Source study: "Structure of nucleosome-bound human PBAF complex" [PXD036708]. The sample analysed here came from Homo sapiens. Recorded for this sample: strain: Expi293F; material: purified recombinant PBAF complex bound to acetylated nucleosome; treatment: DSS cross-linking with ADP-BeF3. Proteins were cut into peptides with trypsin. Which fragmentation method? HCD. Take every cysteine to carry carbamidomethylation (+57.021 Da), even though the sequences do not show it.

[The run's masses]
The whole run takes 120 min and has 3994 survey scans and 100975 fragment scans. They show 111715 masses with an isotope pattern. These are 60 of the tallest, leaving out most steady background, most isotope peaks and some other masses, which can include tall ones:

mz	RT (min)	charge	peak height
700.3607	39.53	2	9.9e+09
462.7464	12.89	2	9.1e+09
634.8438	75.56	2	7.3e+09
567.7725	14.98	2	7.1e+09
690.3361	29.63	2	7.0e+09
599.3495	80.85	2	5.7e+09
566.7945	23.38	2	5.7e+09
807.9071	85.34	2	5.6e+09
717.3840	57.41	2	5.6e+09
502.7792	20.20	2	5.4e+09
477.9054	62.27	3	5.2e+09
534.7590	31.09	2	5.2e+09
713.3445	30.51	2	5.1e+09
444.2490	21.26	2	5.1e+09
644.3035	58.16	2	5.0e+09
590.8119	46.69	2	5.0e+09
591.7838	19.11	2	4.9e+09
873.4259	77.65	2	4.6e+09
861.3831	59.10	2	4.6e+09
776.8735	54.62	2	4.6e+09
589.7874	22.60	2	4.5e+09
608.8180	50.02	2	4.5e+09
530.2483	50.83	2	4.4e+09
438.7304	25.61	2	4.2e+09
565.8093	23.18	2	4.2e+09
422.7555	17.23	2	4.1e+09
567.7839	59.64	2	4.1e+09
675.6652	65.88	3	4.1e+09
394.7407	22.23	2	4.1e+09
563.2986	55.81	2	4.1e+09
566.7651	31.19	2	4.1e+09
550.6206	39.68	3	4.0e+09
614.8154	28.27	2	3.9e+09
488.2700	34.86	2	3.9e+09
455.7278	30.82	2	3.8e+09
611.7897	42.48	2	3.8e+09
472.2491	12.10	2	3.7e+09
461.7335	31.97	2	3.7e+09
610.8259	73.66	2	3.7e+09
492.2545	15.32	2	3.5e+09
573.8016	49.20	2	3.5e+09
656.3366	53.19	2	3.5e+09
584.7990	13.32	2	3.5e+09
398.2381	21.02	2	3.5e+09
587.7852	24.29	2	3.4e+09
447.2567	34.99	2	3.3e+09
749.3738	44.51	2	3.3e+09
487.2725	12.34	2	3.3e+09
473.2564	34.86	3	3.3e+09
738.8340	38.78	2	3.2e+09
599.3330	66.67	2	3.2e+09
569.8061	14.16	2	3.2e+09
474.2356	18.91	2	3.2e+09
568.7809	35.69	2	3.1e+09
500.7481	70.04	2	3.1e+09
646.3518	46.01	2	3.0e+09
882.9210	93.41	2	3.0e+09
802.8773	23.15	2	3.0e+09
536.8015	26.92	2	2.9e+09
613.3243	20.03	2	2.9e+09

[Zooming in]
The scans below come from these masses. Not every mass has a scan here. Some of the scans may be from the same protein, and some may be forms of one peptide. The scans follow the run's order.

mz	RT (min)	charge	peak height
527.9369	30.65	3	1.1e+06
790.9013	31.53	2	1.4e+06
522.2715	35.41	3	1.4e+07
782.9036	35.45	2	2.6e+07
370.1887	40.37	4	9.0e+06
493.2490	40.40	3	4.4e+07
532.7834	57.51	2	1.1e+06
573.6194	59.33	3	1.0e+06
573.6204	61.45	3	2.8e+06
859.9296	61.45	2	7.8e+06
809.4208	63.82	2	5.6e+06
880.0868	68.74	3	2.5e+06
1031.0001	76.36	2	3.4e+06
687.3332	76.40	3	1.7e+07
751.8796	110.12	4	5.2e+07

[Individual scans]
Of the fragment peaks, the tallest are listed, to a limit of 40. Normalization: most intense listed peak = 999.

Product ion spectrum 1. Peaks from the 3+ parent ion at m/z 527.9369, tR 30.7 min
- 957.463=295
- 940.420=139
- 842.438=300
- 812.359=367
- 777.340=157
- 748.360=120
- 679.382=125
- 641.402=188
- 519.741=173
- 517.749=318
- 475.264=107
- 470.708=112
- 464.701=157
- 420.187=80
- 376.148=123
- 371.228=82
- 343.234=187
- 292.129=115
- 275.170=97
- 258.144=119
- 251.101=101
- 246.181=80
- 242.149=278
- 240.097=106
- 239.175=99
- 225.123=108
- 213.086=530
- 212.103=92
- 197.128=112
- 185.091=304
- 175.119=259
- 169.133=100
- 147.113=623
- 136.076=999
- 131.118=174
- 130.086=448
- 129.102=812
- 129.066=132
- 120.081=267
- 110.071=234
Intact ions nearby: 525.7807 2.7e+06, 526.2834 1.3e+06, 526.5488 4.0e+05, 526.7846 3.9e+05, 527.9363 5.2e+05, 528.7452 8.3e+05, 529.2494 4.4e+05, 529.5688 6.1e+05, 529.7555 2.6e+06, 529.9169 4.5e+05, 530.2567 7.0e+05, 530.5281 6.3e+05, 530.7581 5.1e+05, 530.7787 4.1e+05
Peak identities: {"y1 +K": 147.113, "y2 +V": 246.181, "y3 +P": 343.234, "y6 +LGQ": 641.402, "b7": 777.340, "b8²⁺ +Y": 470.708, "y1-H2O": 129.102, "y1-NH3": 130.086, "immonium Y": 136.076}
What it could be: {"M[Oxidation]KETAEAYLGQPVK at M+1": 0.85}
From: Heat shock 70 kDa protein 6 (HSPA6, P17066) (or a close relative)

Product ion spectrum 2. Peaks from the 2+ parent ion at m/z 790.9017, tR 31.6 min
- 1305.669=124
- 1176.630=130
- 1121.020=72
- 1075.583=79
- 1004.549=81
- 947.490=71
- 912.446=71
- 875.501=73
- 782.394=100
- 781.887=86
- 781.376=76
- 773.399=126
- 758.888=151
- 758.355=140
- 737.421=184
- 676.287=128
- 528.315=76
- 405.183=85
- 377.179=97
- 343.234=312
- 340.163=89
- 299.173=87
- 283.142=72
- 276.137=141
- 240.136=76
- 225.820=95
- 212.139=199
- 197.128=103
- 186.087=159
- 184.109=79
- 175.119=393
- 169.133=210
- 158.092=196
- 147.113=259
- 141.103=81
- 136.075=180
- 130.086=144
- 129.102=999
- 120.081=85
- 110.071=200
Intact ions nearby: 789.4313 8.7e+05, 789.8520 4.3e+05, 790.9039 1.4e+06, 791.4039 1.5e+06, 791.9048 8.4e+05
Peak identities: {"y1 +K": 147.113, "y3 +PV": 343.234, "y5 +GQ": 528.315, "y8 +AYL": 875.501, "y9 +E": 1004.549, "y10 +A": 1075.583, "y11 +T": 1176.630, "y12 +E": 1305.669, "b2 +M[Oxidation]K": 276.137, "b3 +E": 405.183, "y1-H2O": 129.102, "y1-NH3": 130.086, "b2-CH4SO": 212.139, "precursor-NH3²⁺": 782.394, "GQP internal": 283.142, "LGQ internal": 299.173, "immonium Y": 136.075}
What it could be: {"M[Oxidation]KETAEAYLGQPVK": 0.99}
From: Heat shock 70 kDa protein 6 (HSPA6, P17066) (or a close relative)

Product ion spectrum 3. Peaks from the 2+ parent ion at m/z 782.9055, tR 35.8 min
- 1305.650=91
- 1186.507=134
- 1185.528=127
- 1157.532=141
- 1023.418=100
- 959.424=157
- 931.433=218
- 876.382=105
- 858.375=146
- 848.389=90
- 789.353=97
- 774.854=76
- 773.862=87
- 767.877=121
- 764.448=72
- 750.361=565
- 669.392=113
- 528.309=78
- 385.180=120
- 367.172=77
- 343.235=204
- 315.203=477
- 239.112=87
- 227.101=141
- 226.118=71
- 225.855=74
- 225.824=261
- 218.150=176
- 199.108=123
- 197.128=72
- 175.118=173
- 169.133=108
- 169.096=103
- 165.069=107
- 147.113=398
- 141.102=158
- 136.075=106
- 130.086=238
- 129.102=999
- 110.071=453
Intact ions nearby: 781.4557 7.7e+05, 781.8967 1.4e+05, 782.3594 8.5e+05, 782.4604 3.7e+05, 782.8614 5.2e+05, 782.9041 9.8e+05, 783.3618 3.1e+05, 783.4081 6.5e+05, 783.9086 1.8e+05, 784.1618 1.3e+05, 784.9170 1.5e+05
Compared with scan 2, the neutral mass is about 15.99 Da lighter. Recurring here: that scan's y1, y3, y5 and y12.
Peak identities: {"y1 +K": 147.113, "y3 +PV": 343.235, "y5 +GQ": 528.309, "y12": 1305.650, "y1-H2O": 129.102, "y1-NH3": 130.086, "immonium Y": 136.075}
What it could be: {"MKETAEAYLGQPVK": 0.90}
From: Heat shock 70 kDa protein 6 (HSPA6, P17066) (or a close relative)

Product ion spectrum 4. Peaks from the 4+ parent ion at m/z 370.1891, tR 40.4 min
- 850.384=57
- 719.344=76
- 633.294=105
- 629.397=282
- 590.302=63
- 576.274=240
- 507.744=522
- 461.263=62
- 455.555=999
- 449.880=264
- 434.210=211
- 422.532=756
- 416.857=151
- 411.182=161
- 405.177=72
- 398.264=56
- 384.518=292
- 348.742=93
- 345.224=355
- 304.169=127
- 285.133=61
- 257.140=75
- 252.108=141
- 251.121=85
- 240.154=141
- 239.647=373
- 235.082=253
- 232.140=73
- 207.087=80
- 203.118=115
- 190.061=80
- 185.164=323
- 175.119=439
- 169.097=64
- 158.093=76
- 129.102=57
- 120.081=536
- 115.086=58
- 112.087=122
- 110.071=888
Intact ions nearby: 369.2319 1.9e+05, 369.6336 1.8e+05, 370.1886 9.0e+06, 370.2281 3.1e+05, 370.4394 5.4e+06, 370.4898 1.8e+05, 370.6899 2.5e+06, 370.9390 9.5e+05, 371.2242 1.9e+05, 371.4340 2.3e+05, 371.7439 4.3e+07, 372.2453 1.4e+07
Peak identities: {"y1 +R": 175.119, "y3²⁺ +FR": 239.647, "y4²⁺ +E": 304.169, "y4³⁺": 203.118, "y6²⁺ +ME": 434.210, "y7²⁺ +F": 507.744, "y8²⁺ +H": 576.274, "y8³⁺": 384.518, "y9²⁺ +N": 633.294, "y9³⁺": 422.532, "y10³⁺ +V": 455.555, "y1-NH3": 158.093, "y3-NH3": 461.263, "y4-NH3": 590.302, "y5-NH3": 719.344, "y6-NH3": 850.384, "a2": 185.164, "NH internal": 252.108, "HF-CO internal": 257.140, "HF internal": 285.133, "immonium H": 110.071, "immonium R-NH3": 112.087, "immonium F": 120.081}
What it could be: {"LVNHFMEEFRR": 0.99}
From: Heat shock 70 kDa protein 6 (HSPA6, P17066) (or a close relative)

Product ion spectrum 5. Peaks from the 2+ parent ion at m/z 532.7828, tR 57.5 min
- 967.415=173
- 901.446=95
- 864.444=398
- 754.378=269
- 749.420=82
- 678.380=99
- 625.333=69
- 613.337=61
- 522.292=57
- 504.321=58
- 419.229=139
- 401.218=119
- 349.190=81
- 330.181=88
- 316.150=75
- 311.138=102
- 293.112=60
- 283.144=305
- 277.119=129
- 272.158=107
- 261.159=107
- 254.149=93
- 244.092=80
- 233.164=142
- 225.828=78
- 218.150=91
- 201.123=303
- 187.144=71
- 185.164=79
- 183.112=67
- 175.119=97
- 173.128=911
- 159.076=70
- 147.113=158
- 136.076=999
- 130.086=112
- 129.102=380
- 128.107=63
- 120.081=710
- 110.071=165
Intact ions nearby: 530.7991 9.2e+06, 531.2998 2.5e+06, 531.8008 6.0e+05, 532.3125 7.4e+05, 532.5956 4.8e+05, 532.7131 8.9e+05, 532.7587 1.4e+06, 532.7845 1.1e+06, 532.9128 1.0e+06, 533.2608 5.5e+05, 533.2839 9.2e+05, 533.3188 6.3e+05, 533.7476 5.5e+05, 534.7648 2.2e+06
Peak identities: {"y1 +K": 147.113, "y4 +FEV": 522.292, "y6 +GV": 678.380, "y7 +A": 749.420, "y8 +D": 864.444, "b2 +SI": 201.123, "b3 +D": 316.150, "y1-H2O": 129.102, "y1-NH3": 130.086, "b2-H2O": 183.112, "a2": 173.128, "DAG internal": 244.092, "FE internal": 277.119, "immonium F": 120.081}
What it could be: {"SIDAGVFEVK": 0.99}
From: Heat shock 70 kDa protein 6 (HSPA6, P17066) (or a close relative)

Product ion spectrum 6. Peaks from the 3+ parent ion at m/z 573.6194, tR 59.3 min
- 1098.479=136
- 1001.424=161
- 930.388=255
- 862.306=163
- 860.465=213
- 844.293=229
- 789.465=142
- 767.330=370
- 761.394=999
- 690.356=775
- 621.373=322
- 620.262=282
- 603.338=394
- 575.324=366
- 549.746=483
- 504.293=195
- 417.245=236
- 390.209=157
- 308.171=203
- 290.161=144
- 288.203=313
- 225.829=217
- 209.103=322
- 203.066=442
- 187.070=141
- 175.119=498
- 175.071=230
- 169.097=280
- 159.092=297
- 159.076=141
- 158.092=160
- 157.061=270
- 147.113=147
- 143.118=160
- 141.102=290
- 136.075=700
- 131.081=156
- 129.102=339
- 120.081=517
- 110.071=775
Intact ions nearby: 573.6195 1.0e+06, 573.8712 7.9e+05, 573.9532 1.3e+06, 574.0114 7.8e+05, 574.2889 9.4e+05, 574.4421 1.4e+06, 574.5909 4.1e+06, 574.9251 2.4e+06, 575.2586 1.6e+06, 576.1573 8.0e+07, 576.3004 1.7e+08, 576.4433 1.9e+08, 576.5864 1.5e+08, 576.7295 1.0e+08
Peak identities: {"y1 +R": 175.119, "y3 +SQ": 390.209, "y5 +N[Deamidated]D": 620.262, "y6 +F": 767.330, "y7 +Y": 930.388, "y8 +A": 1001.424, "y9 +P": 1098.479, "y9²⁺": 549.746, "b2 +HA": 209.103, "b3 +V": 308.171, "b6 +ITV": 621.373, "b8 +PA": 789.465, "y1-NH3": 158.092, "b3-H2O": 290.161, "b5-H2O": 504.293, "PA-CO internal": 141.102, "PA internal": 169.097, "DS-CO internal": 175.071, "DS internal": 203.066, "immonium H": 110.071, "immonium F": 120.081, "immonium Y": 136.075}
What it could be: {"HAVITVPAYFN[Deamidated]DSQR": 0.95}
From: Heat shock 70 kDa protein 6 (HSPA6, P17066)

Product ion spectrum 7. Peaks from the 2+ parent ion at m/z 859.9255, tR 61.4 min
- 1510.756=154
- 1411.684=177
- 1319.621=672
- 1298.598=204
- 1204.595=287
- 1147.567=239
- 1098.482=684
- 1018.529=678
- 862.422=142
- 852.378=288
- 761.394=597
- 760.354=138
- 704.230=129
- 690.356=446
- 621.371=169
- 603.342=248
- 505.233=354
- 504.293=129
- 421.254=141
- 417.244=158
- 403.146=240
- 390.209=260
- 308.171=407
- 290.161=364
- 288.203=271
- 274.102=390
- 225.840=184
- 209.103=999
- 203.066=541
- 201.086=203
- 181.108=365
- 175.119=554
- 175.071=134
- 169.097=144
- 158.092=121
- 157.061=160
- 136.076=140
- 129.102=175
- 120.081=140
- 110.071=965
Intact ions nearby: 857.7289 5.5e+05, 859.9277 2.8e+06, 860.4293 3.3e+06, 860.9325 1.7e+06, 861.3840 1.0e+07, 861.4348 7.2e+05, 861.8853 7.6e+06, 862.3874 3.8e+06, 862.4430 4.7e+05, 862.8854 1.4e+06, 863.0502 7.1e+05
Same neutral mass as scan 6, in a different charge state, but 2 min later. Recurring here: that scan's b2, b3, b6, y1, y3 and y9.
Peak identities: {"y1 +R": 175.119, "y3 +SQ": 390.209, "y4 +D": 505.233, "y9": 1098.482, "y11 +TV": 1298.598, "y12 +I": 1411.684, "y13 +V": 1510.756, "b2 +HA": 209.103, "b3 +V": 308.171, "b4 +I": 421.254, "b6 +TV": 621.371, "y1-NH3": 158.092, "b3-H2O": 290.161, "b5-H2O": 504.293, "a2": 181.108, "PA internal": 169.097, "DS-CO internal": 175.071, "DS internal": 203.066, "immonium H": 110.071, "immonium F": 120.081, "immonium Y": 136.076}
What it could be: {"HAVITVPAYFN[Deamidated]DSQR": 0.98}
From: Heat shock 70 kDa protein 6 (HSPA6, P17066)

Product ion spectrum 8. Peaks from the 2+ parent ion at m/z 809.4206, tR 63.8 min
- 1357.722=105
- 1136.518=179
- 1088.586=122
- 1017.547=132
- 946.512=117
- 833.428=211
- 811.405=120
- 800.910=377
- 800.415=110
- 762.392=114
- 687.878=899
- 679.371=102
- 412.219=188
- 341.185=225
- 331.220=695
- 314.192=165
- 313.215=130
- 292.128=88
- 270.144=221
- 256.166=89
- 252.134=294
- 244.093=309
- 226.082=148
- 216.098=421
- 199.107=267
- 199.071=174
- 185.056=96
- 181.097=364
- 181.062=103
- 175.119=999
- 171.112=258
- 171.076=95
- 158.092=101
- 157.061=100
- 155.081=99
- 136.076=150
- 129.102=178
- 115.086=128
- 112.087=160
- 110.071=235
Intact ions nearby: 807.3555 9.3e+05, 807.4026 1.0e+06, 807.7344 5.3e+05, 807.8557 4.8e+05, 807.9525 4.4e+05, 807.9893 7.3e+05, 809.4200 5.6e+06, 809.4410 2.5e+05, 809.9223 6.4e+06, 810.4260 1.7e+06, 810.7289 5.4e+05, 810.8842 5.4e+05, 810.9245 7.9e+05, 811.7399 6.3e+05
Peak identities: {"y1 +R": 175.119, "y2 +R": 331.220, "y13²⁺": 687.878, "b2 +NE": 244.093, "y1-NH3": 158.092, "y2-NH3": 314.192, "y6-NH3": 762.392, "y7-NH3": 833.428, "y8-NH3": 946.512, "y9-NH3": 1017.547, "y10-NH3": 1088.586, "y13-NH3": 1357.722, "y13-NH3²⁺": 679.371, "b2-H2O": 226.082, "a2": 216.098, "precursor-H2O²⁺": 800.415, "precursor-NH3²⁺": 800.910, "GL internal": 171.112, "PT-H2O internal": 181.097, "PT internal": 199.107, "PTA-H2O internal": 252.134, "AAI internal": 256.166, "PTA internal": 270.144, "AYG internal": 292.128, "PTAA internal": 341.185, "PTAAA internal": 412.219, "immonium R-NH3": 112.087, "immonium Y": 136.076}
What it could be: {"NEPTAAAIAYGLDRR": 0.60}
From: Heat shock 70 kDa protein 6 (HSPA6, P17066), if the peptide is right

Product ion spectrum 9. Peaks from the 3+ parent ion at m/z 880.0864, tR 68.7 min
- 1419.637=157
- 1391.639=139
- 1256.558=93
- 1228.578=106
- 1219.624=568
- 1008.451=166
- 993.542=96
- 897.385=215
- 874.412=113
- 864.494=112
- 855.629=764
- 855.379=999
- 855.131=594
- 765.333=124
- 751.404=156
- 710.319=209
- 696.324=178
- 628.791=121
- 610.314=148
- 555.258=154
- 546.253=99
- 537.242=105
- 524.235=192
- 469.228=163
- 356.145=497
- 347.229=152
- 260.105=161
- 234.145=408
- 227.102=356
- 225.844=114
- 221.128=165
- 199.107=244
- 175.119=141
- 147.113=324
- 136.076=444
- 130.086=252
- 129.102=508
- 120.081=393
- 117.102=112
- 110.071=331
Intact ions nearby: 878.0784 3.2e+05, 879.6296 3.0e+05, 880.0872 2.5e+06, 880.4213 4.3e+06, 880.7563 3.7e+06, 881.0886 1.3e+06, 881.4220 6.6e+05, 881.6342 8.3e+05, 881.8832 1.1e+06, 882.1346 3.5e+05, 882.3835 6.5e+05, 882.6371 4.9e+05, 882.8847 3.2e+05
Peak identities: {"y1 +K": 147.113, "y2 +S": 234.145, "y3 +L": 347.229, "y7": 751.404, "y8 +I": 864.494, "y9 +E": 993.542, "y11 +PE": 1219.624, "y11²⁺": 610.314, "b2 +VC": 260.105, "b6": 765.333, "b8 +DK": 1008.451, "b9²⁺ +T": 555.258, "b10 +F": 1256.558, "b10²⁺": 628.791, "b11 +Y": 1419.637, "b11²⁺": 710.319, "y1-H2O": 129.102, "y1-NH3": 130.086, "b9-H2O²⁺": 546.253, "a10": 1228.578, "a11": 1391.639, "precursor-NH3³⁺": 874.412, "PE-CO internal": 199.107, "PE internal": 227.102, "PEE internal": 356.145, "PEEI internal": 469.228, "immonium F": 120.081, "immonium Y": 136.076}
What it could be: {"VCYRGEDKTFYPEEISSMVLSK": 0.99}
From: Heat shock 70 kDa protein 6 (HSPA6, P17066) (or a close relative)

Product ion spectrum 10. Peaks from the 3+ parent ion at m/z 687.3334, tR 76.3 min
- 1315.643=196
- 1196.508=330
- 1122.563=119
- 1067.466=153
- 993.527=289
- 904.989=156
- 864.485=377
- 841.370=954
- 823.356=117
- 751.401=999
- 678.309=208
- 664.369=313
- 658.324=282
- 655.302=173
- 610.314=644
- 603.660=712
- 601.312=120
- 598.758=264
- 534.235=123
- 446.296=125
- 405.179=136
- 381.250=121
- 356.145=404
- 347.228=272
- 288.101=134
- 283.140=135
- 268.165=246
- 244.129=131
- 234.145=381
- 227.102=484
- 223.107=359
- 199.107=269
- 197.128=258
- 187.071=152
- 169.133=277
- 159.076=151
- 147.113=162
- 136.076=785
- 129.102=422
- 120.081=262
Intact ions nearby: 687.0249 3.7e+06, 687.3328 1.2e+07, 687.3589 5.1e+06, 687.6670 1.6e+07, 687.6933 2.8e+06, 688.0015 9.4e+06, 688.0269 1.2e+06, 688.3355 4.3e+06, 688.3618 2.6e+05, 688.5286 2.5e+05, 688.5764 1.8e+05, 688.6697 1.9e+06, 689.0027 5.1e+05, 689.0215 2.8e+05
Relative to scan 9, this peptide measures about 578.26 Da lighter. Shared peaks include that scan's y1, y2, y3, y7, y8, y9 and y11²⁺. Moved by the same mass: scan 9's b6 to 187.071 (b2 here), b10 to 678.309 (b6 here), b11 to 841.370 (b7 here).
Peak identities: {"y1 +K": 147.113, "y2 +S": 234.145, "y3 +L": 347.228, "y4 +V": 446.296, "y6 +SM": 664.369, "y7 +S": 751.401, "y8 +I": 864.485, "y9 +E": 993.527, "y10 +E": 1122.563, "y11²⁺ +P": 610.314, "b2 +GE": 187.071, "b6": 678.309, "b7 +Y": 841.370, "b9 +PE": 1067.466, "b9²⁺": 534.235, "b10 +E": 1196.508, "b10²⁺": 598.758, "b11²⁺ +I": 655.302, "y1-H2O": 129.102, "y11-H2O²⁺": 601.312, "b7-H2O": 823.356, "a2": 159.076, "PE-CO internal": 199.107, "PE internal": 227.102, "DK internal": 244.129, "PEE internal": 356.145, "SSMV internal": 405.179, "immonium F": 120.081, "immonium Y": 136.076}
What it could be: {"GEDKTFYPEEISSMVLSK": 0.99}
From: Heat shock 70 kDa protein 6 (HSPA6, P17066) (or a close relative)

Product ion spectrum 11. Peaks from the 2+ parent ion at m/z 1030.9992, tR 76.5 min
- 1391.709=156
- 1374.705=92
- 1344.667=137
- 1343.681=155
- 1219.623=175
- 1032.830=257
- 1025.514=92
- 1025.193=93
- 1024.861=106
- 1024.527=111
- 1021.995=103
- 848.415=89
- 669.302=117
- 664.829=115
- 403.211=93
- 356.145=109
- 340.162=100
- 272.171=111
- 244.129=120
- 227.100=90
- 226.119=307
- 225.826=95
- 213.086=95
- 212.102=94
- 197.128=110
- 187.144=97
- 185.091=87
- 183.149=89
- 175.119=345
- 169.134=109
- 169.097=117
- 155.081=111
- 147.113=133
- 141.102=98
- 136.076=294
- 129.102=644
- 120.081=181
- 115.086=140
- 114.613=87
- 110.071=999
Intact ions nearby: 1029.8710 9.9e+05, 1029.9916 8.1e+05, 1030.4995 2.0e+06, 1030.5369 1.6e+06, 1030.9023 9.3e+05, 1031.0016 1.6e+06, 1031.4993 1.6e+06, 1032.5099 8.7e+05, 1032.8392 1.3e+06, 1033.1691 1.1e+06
Peak identities: {"y1 +K": 147.113, "y11": 1219.623, "y1-H2O": 129.102, "precursor-NH3²⁺": 1021.995, "immonium F": 120.081, "immonium Y": 136.076}
What it could be: {"GEDKTFYPEEISSMVLSK at M+1": 0.55}
From: Heat shock 70 kDa protein 6 (HSPA6, P17066) (or a close relative), if the peptide is right

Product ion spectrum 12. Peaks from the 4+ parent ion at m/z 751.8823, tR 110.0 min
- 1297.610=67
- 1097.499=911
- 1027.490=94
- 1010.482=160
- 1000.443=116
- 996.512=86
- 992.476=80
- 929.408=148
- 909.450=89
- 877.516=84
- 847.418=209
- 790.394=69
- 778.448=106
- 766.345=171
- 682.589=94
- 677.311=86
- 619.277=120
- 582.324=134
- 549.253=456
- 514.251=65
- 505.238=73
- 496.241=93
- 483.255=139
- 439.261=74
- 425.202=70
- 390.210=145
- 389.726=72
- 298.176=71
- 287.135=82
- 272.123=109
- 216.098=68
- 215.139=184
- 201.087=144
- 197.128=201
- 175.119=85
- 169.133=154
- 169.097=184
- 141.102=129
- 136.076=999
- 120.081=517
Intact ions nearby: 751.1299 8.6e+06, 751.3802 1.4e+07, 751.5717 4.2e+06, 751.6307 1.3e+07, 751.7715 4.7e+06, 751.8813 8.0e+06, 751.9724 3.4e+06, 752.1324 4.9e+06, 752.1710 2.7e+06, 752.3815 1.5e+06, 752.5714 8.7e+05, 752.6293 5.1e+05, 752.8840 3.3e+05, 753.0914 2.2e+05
Compared with scan 7, this peptide measures about 1285.66 Da heavier. Shared peaks include that scan's y1, y3 and y4.
Peak identities: {"y1 +R": 175.119, "y3 +SQ": 390.210, "y4 +D": 505.238, "y5 +N": 619.277, "y6 +F": 766.345, "y7 +Y": 929.408, "y8 +A": 1000.443, "y9 +P": 1097.499, "y9²⁺": 549.253, "y11 +TV": 1297.610, "PA-CO internal": 141.102, "PA internal": 169.097, "PV-CO internal": 169.133, "PV internal": 197.128, "AE internal": 201.087, "IT internal": 215.139, "SQ internal": 216.098, "AEA internal": 272.123, "TVP internal": 298.176, "immonium F": 120.081, "immonium Y": 136.076}
What it could be: {"ETAEAYLGQPVKHAVITVPAYFNDSQR": 0.90}
From: Heat shock 70 kDa protein 6 (HSPA6, P17066)

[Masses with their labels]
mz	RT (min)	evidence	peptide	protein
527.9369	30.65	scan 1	M[Oxidation]KETAEAYLGQPVK at M+1	HSPA6 (or a close relative)
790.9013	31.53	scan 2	M[Oxidation]KETAEAYLGQPVK	HSPA6 (or a close relative)
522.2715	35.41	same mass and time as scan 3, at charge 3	MKETAEAYLGQPVK	HSPA6 (or a close relative)
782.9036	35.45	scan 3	MKETAEAYLGQPVK	HSPA6 (or a close relative)
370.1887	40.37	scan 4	LVNHFMEEFRR	HSPA6 (or a close relative)
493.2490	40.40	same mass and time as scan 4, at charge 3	LVNHFMEEFRR	HSPA6 (or a close relative)
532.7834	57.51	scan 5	SIDAGVFEVK	HSPA6 (or a close relative)
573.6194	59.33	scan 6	HAVITVPAYFN[Deamidated]DSQR	HSPA6
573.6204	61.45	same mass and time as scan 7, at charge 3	HAVITVPAYFN[Deamidated]DSQR	HSPA6
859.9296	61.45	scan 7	HAVITVPAYFN[Deamidated]DSQR	HSPA6
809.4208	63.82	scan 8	NEPTAAAIAYGLDRR (uncertain)	HSPA6, if the peptide is right
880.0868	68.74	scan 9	VCYRGEDKTFYPEEISSMVLSK	HSPA6 (or a close relative)
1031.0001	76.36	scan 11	GEDKTFYPEEISSMVLSK at M+1 (uncertain)	HSPA6 (or a close relative), if the peptide is right
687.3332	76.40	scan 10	GEDKTFYPEEISSMVLSK	HSPA6 (or a close relative)
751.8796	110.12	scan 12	ETAEAYLGQPVKHAVITVPAYFNDSQR	HSPA6

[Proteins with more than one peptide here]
- Scans 1, 2, 3, 4, 5, 6, 7, 9, 10 and 12: 7 peptides of Heat shock 70 kDa protein 6 (HSPA6, P17066). These scans cover residues 107-157, 213-222 and 239-249 of its 643 residues. 5 of the peptides could also come from a close relative. Scans 8 and 11 may belong here too.